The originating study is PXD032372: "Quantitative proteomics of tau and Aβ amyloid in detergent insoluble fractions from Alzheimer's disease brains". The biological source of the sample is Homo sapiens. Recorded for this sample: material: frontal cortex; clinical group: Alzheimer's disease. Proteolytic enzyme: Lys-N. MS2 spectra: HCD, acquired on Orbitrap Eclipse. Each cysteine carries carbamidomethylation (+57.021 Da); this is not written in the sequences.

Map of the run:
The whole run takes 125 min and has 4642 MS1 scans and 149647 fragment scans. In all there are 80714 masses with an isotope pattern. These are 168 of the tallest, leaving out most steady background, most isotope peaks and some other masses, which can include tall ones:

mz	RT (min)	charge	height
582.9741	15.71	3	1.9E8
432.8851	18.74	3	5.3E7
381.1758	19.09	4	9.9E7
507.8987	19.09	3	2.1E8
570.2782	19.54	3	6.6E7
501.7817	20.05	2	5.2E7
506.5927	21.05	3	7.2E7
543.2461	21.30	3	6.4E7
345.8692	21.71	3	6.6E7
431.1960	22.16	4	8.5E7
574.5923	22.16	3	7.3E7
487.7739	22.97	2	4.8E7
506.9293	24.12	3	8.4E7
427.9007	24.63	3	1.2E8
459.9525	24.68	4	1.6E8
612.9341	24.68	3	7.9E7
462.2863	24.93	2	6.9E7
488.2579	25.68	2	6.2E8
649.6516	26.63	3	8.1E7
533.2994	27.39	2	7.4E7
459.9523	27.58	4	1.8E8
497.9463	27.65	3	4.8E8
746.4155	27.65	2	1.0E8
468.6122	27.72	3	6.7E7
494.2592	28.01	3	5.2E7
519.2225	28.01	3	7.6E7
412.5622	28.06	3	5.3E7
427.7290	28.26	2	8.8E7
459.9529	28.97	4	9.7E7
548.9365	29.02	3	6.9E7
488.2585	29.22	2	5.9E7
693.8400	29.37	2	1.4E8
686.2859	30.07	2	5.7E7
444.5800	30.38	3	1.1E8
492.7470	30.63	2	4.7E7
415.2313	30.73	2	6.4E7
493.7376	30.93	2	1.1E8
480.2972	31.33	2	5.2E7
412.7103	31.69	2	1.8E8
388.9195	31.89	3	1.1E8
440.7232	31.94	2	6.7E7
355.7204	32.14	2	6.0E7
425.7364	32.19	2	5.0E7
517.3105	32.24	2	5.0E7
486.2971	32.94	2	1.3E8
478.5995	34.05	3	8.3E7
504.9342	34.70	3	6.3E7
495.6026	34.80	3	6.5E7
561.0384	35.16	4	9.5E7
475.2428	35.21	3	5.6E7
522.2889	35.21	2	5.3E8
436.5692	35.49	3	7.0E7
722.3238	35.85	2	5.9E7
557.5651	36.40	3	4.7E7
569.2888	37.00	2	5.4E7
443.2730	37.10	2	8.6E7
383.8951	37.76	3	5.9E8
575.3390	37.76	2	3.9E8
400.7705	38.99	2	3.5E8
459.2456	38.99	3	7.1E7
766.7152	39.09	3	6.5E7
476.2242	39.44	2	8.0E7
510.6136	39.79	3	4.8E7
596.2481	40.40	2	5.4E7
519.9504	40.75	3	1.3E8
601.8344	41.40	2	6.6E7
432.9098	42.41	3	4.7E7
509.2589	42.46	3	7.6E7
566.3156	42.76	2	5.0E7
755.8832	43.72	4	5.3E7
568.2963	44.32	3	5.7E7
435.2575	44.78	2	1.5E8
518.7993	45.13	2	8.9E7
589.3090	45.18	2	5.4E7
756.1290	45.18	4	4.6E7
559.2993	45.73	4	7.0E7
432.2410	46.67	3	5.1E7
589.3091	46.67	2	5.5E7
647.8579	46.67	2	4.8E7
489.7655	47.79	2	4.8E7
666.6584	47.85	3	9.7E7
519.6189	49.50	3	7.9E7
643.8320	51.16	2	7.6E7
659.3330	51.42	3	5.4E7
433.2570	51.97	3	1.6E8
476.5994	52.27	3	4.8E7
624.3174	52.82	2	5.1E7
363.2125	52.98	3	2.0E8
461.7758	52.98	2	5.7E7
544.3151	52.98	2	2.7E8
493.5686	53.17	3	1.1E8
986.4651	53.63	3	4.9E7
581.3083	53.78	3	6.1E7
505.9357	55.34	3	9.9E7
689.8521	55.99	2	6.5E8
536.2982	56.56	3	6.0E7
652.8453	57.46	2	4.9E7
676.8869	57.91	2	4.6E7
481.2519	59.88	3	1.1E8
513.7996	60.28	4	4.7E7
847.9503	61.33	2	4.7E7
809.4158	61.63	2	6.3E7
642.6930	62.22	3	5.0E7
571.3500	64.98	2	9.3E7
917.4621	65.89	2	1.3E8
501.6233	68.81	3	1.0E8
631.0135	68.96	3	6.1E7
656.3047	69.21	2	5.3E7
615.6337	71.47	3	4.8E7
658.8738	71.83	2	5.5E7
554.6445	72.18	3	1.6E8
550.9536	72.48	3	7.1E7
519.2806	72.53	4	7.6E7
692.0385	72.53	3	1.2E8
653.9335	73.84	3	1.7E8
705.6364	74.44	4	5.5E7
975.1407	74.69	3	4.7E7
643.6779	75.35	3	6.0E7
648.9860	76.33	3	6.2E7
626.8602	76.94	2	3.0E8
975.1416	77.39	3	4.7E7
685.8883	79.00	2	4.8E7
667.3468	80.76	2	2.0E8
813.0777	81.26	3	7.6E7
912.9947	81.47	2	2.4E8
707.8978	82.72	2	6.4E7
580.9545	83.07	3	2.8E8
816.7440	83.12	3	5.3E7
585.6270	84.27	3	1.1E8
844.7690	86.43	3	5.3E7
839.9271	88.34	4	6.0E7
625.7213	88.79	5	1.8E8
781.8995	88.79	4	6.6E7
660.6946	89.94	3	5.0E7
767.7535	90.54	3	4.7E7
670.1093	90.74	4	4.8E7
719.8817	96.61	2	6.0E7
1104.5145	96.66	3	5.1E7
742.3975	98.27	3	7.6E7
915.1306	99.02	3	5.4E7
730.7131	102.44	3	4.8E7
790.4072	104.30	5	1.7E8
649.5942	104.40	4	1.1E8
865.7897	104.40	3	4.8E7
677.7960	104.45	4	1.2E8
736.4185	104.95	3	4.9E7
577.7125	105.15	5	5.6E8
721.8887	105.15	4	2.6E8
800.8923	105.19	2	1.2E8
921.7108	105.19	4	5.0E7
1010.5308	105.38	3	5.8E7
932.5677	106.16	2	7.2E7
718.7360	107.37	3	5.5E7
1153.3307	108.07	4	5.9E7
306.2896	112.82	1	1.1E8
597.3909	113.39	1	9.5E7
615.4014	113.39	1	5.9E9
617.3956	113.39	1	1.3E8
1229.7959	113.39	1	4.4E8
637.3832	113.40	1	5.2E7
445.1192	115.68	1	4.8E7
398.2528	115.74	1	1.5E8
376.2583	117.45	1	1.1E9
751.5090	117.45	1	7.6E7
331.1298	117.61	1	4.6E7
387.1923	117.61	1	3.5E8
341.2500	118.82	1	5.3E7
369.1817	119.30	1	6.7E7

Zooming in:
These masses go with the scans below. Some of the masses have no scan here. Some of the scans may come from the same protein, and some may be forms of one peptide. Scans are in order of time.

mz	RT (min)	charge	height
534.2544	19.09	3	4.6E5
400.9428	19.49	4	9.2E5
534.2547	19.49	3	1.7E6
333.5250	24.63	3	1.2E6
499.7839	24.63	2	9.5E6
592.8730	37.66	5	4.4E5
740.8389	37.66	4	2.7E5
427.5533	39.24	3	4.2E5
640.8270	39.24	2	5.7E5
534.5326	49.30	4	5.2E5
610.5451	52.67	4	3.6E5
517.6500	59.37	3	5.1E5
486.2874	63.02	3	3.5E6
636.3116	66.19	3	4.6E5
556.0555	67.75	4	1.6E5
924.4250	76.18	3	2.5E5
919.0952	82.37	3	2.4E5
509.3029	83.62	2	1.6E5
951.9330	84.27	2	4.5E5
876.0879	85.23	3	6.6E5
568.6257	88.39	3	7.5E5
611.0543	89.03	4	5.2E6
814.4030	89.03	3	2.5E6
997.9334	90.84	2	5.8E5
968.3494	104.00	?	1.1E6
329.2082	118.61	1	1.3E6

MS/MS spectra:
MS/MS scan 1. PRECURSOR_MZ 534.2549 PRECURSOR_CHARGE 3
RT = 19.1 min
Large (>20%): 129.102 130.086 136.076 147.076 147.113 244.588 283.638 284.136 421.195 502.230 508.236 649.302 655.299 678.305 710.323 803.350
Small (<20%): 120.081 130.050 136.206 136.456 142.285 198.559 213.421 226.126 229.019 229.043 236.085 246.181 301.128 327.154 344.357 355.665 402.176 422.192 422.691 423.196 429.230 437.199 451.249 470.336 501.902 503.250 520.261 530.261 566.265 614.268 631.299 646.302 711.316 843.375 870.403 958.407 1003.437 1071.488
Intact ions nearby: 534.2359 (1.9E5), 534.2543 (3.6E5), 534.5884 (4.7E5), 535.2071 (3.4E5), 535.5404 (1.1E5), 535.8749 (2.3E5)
Peak identities: [(129.10, "y1-H2O"), (130.09, "y1-NH3"), (136.08, "imm(Y)"), (147.11, "y1"), (246.18, "y2"), (402.18, "YHT internal"), (422.19, "y7++"), (422.69, "y7++ 13C"), (423.20, "IN(deam)GH internal"), (429.23, "b3"), (631.30, "y5-H2O"), (646.30, "y11-H2O++"), (649.30, "y5"), (655.30, "y11++"), (678.31, "b11++"), (843.38, "y7"), (958.41, "y8"), (1071.49, "y9")]
Ranked matches:
#1 KYHTIN(deam)GHNCEVK, probability 99%

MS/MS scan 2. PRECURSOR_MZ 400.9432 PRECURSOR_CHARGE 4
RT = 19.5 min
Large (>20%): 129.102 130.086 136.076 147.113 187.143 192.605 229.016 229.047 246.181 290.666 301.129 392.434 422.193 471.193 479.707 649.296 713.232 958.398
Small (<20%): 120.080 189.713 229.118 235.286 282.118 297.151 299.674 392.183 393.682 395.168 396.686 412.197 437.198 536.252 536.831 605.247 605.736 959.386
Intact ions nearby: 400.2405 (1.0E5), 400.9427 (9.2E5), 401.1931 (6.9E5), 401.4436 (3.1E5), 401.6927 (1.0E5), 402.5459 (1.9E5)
Same neutral mass as scan 1, in a different charge state and at about the same time. Recurring here: scan 1's y1, y2, y5, y7++ and y8.
Peak identities: [(129.10, "y1-H2O"), (130.09, "y1-NH3"), (136.08, "imm(Y)"), (147.11, "y1"), (229.12, "IN(deam) internal"), (246.18, "y2"), (301.13, "YH internal"), (393.68, "y6++"), (396.69, "precursor-NH3++++"), (412.20, "b3-NH3"), (422.19, "y7++"), (437.20, "y11+++"), (471.19, "y8-NH3++"), (479.71, "y8++"), (536.25, "y9++"), (649.30, "y5"), (958.40, "y8")]
Ranked matches:
#1 KYHTIN(deam)GHNCEVK, probability 99%

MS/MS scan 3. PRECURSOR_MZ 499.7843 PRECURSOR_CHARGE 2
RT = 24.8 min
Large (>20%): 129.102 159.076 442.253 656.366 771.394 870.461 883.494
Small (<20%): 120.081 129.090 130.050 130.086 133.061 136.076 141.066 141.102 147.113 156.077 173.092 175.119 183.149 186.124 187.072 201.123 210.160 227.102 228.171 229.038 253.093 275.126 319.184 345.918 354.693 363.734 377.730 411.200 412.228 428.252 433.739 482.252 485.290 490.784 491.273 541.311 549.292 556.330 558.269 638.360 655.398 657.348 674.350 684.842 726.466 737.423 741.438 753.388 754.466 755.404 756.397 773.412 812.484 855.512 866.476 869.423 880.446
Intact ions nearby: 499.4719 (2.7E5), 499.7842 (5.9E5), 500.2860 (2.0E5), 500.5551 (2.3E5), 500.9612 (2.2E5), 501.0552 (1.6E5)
Peak identities: [(210.16, "b2-H2O"), (227.10, "y2-H2O"), (228.17, "b2"), (377.73, "b7++"), (433.74, "b8-NH3++"), (442.25, "b8++"), (490.78, "precursor-H2O++"), (491.27, "precursor-NH3++"), (556.33, "b5"), (638.36, "b6-NH3"), (655.40, "b6"), (656.37, "y6"), (737.42, "b7-NH3"), (753.39, "y7-H2O"), (754.47, "b7"), (771.39, "y7"), (866.48, "b8-NH3"), (870.46, "y8"), (883.49, "b8")]
Ranked matches:
#1 KVDGRVVEP, probability 99%

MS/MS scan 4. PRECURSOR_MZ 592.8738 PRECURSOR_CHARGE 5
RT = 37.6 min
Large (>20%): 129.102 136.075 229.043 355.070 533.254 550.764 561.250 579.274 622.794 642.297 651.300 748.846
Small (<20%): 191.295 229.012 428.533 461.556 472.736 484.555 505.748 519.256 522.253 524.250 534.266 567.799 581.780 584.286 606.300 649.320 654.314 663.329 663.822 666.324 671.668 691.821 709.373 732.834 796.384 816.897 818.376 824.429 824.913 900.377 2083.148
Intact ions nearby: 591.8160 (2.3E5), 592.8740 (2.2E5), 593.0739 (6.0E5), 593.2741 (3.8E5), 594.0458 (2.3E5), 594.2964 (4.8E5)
Peak identities: [(136.08, "imm(Y)"), (461.56, "b15+++"), (522.25, "y10++"), (524.25, "b12-H2O++"), (533.25, "b12++"), (534.27, "b6"), (550.76, "y11++"), (579.27, "y12++"), (581.78, "b13++"), (622.79, "y13++"), (642.30, "y14-H2O++"), (651.30, "y14++"), (654.31, "b14-H2O++"), (691.82, "b15++"), (732.83, "y15++"), (748.85, "b17++"), (818.38, "y18++")]
Ranked matches:
#1 KGGSFGGRSSGSPYGGGYGSGGGSGGYGSRRF, probability 90%

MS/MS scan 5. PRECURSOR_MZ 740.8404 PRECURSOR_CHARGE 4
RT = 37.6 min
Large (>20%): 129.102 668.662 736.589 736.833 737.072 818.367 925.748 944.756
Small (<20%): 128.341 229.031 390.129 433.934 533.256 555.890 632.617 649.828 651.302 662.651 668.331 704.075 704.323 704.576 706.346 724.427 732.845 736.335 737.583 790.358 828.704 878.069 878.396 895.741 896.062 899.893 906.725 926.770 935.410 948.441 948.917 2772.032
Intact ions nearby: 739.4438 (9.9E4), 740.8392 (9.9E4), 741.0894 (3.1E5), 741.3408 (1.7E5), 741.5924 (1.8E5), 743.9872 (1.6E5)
Same neutral mass as scan 4, in a different charge state and at about the same time. The peaks in common include that scan's b12++, y14++, y15++ and y18++.
Peak identities: [(533.26, "b12++"), (632.62, "y20+++"), (651.30, "y14++"), (732.85, "y15++"), (736.34, "precursor-H2O++++"), (736.59, "precursor-NH3++++"), (818.37, "y18++"), (828.70, "y27+++"), (899.89, "y19++"), (906.73, "y29+++"), (925.75, "y30+++"), (944.76, "y31+++")]
Ranked matches:
#1 KGGSFGGRSSGSPYGGGYGSGGGSGGYGSRRF, probability 90%

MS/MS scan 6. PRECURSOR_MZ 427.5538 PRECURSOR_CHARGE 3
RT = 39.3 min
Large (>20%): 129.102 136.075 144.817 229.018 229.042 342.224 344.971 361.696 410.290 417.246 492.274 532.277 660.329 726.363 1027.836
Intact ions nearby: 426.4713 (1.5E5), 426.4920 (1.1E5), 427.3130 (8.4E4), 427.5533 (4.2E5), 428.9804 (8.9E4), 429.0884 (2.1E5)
Peak identities: [(136.08, "imm(Y)"), (417.25, "y3"), (492.27, "b4"), (532.28, "y4"), (660.33, "y5")]
Ranked matches:
#1 KYSLEQDIRE, probability 90%

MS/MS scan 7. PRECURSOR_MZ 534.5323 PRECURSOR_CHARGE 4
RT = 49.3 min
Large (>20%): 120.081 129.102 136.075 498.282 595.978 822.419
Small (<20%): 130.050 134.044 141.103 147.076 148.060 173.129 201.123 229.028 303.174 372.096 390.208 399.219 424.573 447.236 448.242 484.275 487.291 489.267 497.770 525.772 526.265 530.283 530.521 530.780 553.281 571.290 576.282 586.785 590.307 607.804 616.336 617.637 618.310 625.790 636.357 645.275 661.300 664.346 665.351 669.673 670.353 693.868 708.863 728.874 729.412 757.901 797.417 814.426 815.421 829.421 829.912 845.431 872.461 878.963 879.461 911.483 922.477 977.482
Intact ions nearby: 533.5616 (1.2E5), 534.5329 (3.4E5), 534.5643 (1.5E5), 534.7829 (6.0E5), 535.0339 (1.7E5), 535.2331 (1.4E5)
Peak identities: [(130.05, "y1-NH3"), (136.08, "imm(Y)"), (147.08, "y1"), (303.17, "y2"), (424.57, "y10+++"), (487.29, "y4"), (616.34, "y5"), (636.36, "y10++"), (669.67, "y16+++"), (693.87, "y11++"), (757.90, "y12++"), (822.42, "y13++"), (878.96, "y14++"), (879.46, "y14++ 13C"), (922.48, "y15++"), (977.48, "b8")]
Ranked matches:
#1 KYSLEQDIREKEEAIRQ, probability 99%

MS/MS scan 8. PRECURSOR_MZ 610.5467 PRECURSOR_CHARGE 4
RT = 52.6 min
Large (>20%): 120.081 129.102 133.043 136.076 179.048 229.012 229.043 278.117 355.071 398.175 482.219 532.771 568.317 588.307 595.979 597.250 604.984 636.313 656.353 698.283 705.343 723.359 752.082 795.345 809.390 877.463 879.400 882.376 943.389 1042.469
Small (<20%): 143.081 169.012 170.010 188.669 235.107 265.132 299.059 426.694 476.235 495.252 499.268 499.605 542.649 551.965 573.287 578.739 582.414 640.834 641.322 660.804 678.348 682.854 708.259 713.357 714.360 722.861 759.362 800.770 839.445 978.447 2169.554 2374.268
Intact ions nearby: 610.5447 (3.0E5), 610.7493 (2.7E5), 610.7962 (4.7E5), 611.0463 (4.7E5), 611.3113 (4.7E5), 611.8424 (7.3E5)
Peak identities: [(120.08, "imm(F)"), (133.04, "imm(C(cam))"), (136.08, "imm(Y)"), (398.18, "y6++"), (482.22, "y3"), (597.25, "y4"), (698.28, "y5"), (722.86, "b12++"), (723.36, "b12++ 13C"), (795.35, "y6"), (882.38, "y7"), (978.45, "y8-NH3")]
Ranked matches:
#1 KSDLHEVKQEYSISPTDFCR, probability 90%

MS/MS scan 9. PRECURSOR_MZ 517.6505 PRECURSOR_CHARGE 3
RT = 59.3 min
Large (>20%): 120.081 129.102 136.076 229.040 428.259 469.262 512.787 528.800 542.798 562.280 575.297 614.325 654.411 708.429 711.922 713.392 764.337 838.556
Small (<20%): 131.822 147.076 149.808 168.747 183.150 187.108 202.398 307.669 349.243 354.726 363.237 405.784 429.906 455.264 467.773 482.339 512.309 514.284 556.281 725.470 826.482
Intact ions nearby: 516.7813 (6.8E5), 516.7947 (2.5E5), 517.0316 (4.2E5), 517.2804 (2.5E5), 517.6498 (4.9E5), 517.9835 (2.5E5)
Peak identities: [(307.67, "y6++"), (354.73, "b6-NH3++"), (363.24, "b6++"), (428.26, "y4"), (614.33, "y6"), (654.41, "y12++"), (708.43, "b6-NH3"), (711.92, "y13++"), (713.39, "y7"), (725.47, "b6"), (826.48, "y8"), (838.56, "b7")]
Ranked matches:
#1 KDVRILLVGEPRVG, probability 90%

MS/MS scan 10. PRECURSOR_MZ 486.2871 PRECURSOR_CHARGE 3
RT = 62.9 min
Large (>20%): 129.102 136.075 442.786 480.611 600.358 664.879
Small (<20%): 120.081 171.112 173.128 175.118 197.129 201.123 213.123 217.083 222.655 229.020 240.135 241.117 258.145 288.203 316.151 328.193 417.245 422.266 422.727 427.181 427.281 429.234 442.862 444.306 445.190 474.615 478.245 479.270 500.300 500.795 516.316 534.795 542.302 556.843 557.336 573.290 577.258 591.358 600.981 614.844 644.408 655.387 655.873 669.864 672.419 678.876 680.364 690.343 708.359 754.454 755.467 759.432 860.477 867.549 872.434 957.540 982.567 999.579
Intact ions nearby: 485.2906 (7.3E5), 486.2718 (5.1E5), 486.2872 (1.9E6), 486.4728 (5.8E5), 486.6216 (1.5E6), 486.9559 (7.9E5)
Peak identities: [(173.13, "SI-CO internal"), (175.12, "y1"), (201.12, "SI internal"), (217.08, "ES internal"), (222.66, "y3++"), (240.14, "b2-H2O"), (241.12, "b2-NH3"), (258.15, "b2"), (288.20, "y2"), (316.15, "SID internal"), (328.19, "y5-NH3++"), (427.28, "y3-NH3"), (429.23, "SIDL internal"), (442.79, "y7++"), (444.31, "y3"), (445.19, "ESID internal"), (480.61, "precursor-NH3+++"), (500.30, "y8++"), (542.30, "y4-NH3"), (556.84, "y9++"), (573.29, "b5"), (591.36, "y10-H2O++"), (600.36, "y10++"), (655.39, "y5-NH3"), (655.87, "y11-H2O++"), (664.88, "y11++"), (672.42, "y5"), (754.45, "y6-NH3"), (867.55, "y7-NH3"), (982.57, "y8-NH3")]
Ranked matches:
#1 KESIDLVLDRIR, probability 99%
Probably mixed in: KTLTGKEIEIDIEPTDKVERI (5+, m/z 486.27): y3 417.25, y4 516.32, y5 644.41, y6 759.43, y7 860.48, y8 957.54

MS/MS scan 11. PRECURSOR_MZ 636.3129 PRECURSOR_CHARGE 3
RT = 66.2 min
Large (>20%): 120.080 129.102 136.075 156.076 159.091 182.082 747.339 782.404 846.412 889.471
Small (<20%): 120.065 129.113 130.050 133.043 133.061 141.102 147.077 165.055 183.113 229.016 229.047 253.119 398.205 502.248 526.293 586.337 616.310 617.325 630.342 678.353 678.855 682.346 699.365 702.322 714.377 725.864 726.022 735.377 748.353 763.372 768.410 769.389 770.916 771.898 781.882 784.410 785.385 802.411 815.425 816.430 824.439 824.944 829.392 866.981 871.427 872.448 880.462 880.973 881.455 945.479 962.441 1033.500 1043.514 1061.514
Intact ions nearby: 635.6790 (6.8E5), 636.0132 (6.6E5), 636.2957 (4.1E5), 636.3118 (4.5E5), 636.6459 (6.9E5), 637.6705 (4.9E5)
Peak identities: [(120.07, "y1"), (129.11, "imm(R)"), (133.04, "imm(C(cam))"), (159.09, "imm(W)"), (502.25, "VMRD internal"), (586.34, "b5"), (616.31, "y5"), (747.34, "y6"), (781.88, "b13++"), (784.41, "b7-H2O"), (785.39, "b7-NH3"), (802.41, "b7"), (829.39, "y7-NH3"), (846.41, "y7"), (945.48, "y8"), (962.44, "b8"), (1043.51, "b9-H2O"), (1061.51, "b9")]
Ranked matches:
#1 KWGTLTDCVVMRDPQT, probability 90%

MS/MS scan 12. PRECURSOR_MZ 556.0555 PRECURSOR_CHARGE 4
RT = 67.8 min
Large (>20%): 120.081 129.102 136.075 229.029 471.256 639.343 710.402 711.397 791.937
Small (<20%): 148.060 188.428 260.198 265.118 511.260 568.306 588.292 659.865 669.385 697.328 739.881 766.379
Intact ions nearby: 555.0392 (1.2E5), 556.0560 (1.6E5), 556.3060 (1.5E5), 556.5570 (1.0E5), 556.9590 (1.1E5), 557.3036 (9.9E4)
Peak identities: [(120.08, "b2-H2O++"), (129.10, "y1-H2O"), (136.08, "imm(Y)"), (260.20, "y2"), (265.12, "YT internal"), (471.26, "b4"), (568.31, "b5"), (639.34, "b6"), (659.87, "y13++"), (710.40, "y14++"), (791.94, "y15++")]
Ranked matches:
#1 KQVDPAYTGRVGASEAALFLK, probability 90%

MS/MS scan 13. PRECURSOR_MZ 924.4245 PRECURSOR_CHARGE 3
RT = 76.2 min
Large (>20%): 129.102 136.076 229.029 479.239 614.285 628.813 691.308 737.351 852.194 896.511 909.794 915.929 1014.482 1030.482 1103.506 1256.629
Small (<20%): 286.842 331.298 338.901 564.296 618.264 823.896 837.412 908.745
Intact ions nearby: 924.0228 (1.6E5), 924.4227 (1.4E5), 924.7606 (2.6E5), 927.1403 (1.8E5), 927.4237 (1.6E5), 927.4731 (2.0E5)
Peak identities: [(136.08, "imm(Y)"), (479.24, "b8++"), (564.30, "b10++"), (628.81, "b11++"), (691.31, "y6"), (1256.63, "b11")]
Ranked matches:
#1 KAYHEQLSVAEITSSCFEPNSQM(ox)V, probability 60%

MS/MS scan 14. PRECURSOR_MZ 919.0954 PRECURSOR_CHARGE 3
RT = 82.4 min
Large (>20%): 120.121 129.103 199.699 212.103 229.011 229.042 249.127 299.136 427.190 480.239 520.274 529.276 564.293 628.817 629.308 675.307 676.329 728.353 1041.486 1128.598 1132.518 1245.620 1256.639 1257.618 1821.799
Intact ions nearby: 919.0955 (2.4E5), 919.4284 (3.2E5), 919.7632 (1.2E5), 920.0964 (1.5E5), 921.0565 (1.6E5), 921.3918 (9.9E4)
Peak identities: [(249.13, "y2"), (299.14, "PNS internal"), (564.29, "b10++"), (628.82, "b11++"), (629.31, "b5"), (675.31, "y6"), (1256.64, "b11")]
Ranked matches:
#1 KAYHEQLSVAEITSSCFEPNSQMV, probability 60%

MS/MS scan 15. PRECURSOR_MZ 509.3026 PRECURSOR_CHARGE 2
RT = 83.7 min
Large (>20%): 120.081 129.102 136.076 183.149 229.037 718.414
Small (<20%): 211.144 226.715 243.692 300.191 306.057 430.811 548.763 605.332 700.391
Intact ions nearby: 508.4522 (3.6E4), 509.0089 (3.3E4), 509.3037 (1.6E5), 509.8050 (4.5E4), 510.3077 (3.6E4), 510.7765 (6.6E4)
Peak identities: [(120.08, "imm(F)"), (183.15, "LP-CO internal"), (211.14, "LP internal"), (300.19, "y3"), (605.33, "b5"), (700.39, "b6-H2O"), (718.41, "b6")]
Ranked matches:
#1 KLFSELPLA, probability 80%

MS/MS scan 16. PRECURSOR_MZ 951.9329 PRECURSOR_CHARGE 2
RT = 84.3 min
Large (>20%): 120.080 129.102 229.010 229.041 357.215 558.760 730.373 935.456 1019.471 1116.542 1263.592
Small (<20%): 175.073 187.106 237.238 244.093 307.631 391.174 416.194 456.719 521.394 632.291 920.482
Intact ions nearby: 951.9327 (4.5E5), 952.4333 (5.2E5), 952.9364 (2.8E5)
Peak identities: [(120.08, "imm(F)"), (175.07, "y2-H2O"), (187.11, "SV internal"), (357.22, "b3"), (558.76, "b10++"), (632.29, "b11++"), (730.37, "b6"), (1019.47, "b9"), (1116.54, "b10"), (1263.59, "b11")]
Ranked matches:
#1 KLDPFESSDPFSSSSVSS, probability 90%

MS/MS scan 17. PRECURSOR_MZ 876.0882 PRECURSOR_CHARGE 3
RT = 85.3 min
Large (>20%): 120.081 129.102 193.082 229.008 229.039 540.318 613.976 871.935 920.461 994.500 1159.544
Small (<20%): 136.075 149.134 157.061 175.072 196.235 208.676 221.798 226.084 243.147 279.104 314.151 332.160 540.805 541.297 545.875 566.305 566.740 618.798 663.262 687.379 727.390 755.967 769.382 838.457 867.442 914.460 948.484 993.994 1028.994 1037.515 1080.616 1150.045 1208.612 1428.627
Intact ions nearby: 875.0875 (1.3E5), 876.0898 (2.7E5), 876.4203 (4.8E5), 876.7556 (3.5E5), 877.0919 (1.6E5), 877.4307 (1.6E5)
Relative to scan 16, this peptide measures about 723.39 Da heavier. Moved by the same mass, divided by the ion's charge: scan 16's b3 to 1080.62 (b10 here), b10++ to 920.46 (b17++ here), b11++ to 993.99 (b18++ here).
Peak identities: [(120.08, "imm(F)"), (175.07, "y2-H2O"), (193.08, "y2"), (243.15, "b2"), (314.15, "PFS-H2O internal"), (332.16, "PFS internal"), (540.32, "b5"), (540.81, "b10++"), (541.30, "PSKLD internal"), (663.26, "PFESSD internal"), (727.39, "b13++"), (871.94, "b16++"), (920.46, "b17++"), (993.99, "b18++"), (994.50, "b18++ 13C"), (1028.99, "b19-NH3++"), (1037.52, "b19++"), (1080.62, "b10"), (1159.54, "b22-NH3++")]
Ranked matches:
#1 KNPSLPSKLDPFESSDPFSSSSVSS, probability 90%

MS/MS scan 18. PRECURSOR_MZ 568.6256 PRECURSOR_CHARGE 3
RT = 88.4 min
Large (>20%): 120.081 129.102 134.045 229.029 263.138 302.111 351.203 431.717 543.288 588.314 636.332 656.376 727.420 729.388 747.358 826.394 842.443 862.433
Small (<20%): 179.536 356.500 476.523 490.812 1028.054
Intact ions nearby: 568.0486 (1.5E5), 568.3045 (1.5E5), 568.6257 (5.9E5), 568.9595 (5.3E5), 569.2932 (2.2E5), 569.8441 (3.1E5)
Peak identities: [(120.08, "imm(F)"), (134.05, "y1"), (302.11, "WD internal"), (431.72, "y8++"), (543.29, "b4"), (636.33, "y6"), (656.38, "b5"), (727.42, "b6"), (729.39, "b13++"), (747.36, "y7-H2O"), (842.44, "b7"), (862.43, "y8")]
Ranked matches:
#1 KIWDLADPEGKGFLD, probability 99%

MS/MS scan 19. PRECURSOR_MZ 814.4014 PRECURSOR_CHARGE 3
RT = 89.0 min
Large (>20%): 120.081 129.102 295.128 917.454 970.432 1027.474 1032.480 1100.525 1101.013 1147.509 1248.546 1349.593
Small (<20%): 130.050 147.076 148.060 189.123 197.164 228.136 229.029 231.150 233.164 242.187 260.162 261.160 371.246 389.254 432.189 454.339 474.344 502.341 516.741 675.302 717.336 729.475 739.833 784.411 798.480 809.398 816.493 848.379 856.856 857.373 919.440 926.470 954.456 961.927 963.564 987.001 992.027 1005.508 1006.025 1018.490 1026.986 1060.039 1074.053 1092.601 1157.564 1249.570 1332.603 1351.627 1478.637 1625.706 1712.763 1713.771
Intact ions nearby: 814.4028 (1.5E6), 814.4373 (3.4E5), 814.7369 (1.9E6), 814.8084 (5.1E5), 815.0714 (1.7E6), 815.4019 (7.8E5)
Peak identities: [(120.08, "imm(F)"), (130.05, "y1-H2O"), (148.06, "y1"), (228.14, "IGG internal"), (233.16, "LF-CO internal"), (242.19, "b2"), (261.16, "LF internal"), (295.13, "y2"), (371.25, "b3-H2O"), (389.25, "b3"), (432.19, "y3"), (474.34, "a4"), (502.34, "b4"), (516.74, "y8++"), (675.30, "y11++"), (717.34, "y5"), (729.48, "b7"), (739.83, "y12++"), (798.48, "b8-H2O"), (816.49, "b8"), (917.45, "y7"), (961.93, "y17-NH3++"), (963.56, "b9"), (970.43, "y17++"), (1005.51, "b18++"), (1026.99, "y18++"), (1032.48, "y8"), (1074.05, "b19++"), (1092.60, "b10"), (1100.53, "y19++"), (1147.51, "y9"), (1248.55, "y10"), (1349.59, "y11"), (1478.64, "y12"), (1625.71, "y13"), (1712.76, "y14"), (1713.77, "y14 13C")]
Ranked matches:
#1 KLFIGGLSFETTDDSLREHFE, probability 99%

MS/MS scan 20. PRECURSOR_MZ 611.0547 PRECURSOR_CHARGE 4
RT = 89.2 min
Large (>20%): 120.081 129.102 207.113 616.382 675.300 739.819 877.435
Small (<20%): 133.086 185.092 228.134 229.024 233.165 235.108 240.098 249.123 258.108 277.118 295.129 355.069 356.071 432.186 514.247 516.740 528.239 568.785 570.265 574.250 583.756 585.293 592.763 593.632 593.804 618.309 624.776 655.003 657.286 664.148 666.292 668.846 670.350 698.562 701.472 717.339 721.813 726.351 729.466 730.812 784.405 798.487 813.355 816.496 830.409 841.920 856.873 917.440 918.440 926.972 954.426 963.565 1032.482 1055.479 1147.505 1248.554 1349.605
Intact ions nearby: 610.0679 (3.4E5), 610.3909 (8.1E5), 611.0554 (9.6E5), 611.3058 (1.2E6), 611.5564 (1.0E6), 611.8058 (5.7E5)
Same neutral mass as scan 19, at another charge and at about the same time. Recurring here: scan 19's y7, y8, y8++, y9, y10, y11, y11++ and y12++.
Peak identities: [(120.08, "imm(F)"), (207.11, "SF-CO internal"), (228.13, "IGG internal"), (235.11, "SF internal"), (277.12, "y2-H2O"), (295.13, "y2"), (432.19, "y3"), (516.74, "y8++"), (574.25, "y9++"), (616.38, "b6"), (624.78, "y10++"), (666.29, "y11-H2O++"), (675.30, "y11++"), (701.47, "a7"), (717.34, "y5"), (729.47, "b7"), (730.81, "y12-H2O++"), (739.82, "y12++"), (798.49, "b8-H2O"), (813.36, "y13++"), (816.50, "b8"), (830.41, "y6"), (856.87, "y14++"), (917.44, "y7"), (918.44, "y7 13C"), (963.57, "b9"), (1032.48, "y8"), (1147.51, "y9"), (1248.55, "y10"), (1349.61, "y11")]
Ranked matches:
#1 KLFIGGLSFETTDDSLREHFE, probability 99%

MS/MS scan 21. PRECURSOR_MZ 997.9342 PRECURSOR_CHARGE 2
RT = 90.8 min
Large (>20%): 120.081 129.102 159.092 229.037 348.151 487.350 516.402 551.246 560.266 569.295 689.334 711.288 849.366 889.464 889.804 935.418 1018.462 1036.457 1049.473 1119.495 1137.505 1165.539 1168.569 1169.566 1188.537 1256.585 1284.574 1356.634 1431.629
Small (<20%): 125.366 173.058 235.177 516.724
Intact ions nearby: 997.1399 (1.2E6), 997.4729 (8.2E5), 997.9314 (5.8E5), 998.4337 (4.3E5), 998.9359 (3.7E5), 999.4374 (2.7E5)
Peak identities: [(120.08, "imm(F)"), (348.15, "y4"), (711.29, "y7"), (1036.46, "b9"), (1119.50, "b10-H2O"), (1137.51, "b10"), (1256.59, "a11"), (1284.57, "b11"), (1431.63, "b12")]
Ranked matches:
#1 KINDDDSFTTFFSETGNG, probability 90%

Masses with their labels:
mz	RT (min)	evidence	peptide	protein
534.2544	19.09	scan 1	KYHTIN(deam)GHNCEVK	HNRNPA3
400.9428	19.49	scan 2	KYHTIN(deam)GHNCEVK	HNRNPA3
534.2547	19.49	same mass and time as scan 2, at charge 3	KYHTIN(deam)GHNCEVK	HNRNPA3
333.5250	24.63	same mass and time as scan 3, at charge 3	KVDGRVVEP	HNRNPA3 (or a close relative)
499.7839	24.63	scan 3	KVDGRVVEP	HNRNPA3 (or a close relative)
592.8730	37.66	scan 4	KGGSFGGRSSGSPYGGGYGSGGGSGGYGSRRF	HNRNPA3
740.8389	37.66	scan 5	KGGSFGGRSSGSPYGGGYGSGGGSGGYGSRRF	HNRNPA3
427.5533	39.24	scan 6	KYSLEQDIRE	EPS15L1
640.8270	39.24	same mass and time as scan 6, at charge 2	KYSLEQDIRE	EPS15L1
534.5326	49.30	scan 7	KYSLEQDIREKEEAIRQ	EPS15L1
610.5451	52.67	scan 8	KSDLHEVKQEYSISPTDFCR	RHOT1
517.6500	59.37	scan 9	KDVRILLVGEPRVG	RHOT1
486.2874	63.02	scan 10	KESIDLVLDRIR	TUBA8
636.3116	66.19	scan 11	KWGTLTDCVVMRDPQT	HNRNPA3
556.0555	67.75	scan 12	KQVDPAYTGRVGASEAALFLK	EPS15L1
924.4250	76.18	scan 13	KAYHEQLSVAEITSSCFEPNSQM(ox)V (uncertain)	TUBA8, if the peptide is right
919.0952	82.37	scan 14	KAYHEQLSVAEITSSCFEPNSQMV (uncertain)	TUBA8, if the peptide is right
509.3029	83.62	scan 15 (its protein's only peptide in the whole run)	KLFSELPLA (uncertain)	MRPS33, if the peptide is right (rests on one peptide)
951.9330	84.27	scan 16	KLDPFESSDPFSSSSVSS	EPS15L1
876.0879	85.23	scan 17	KNPSLPSKLDPFESSDPFSSSSVSS	EPS15L1
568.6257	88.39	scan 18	KIWDLADPEGKGFLD	EPS15L1
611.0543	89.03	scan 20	KLFIGGLSFETTDDSLREHFE	HNRNPA3
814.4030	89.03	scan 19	KLFIGGLSFETTDDSLREHFE	HNRNPA3
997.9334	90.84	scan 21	KINDDDSFTTFFSETGNG	TUBA8
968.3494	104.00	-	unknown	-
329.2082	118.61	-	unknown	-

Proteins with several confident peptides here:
- Scans 1, 2, 3, 4, 5, 11, 19 and 20: 5 peptides of Heterogeneous nuclear ribonucleoprotein A3 (HNRNPA3, P51991). These scans cover residues 36-72, 99-107, 187-199 and 347-378 of its 378 residues. 1 of the peptides could also come from a close relative.
- Scans 6, 7, 12, 16, 17 and 18: 6 peptides of Epidermal growth factor receptor substrate 15-like 1 (EPS15L1, Q9UBC2). These scans cover residues 24-44, 55-69, 400-416 and 694-718 of its 864 residues.
- Scans 8 and 9: 2 peptides of Mitochondrial Rho GTPase 1 (RHOT1, Q8IXI2). These scans cover residues 3-16 and 528-547 of its 618 residues.
- Scans 10 and 21: 2 peptides of Tubulin alpha-8 chain (TUBA8, Q9NY65). These scans cover residues 42-59 and 112-123 of its 449 residues. Scans 13 and 14 may belong here too.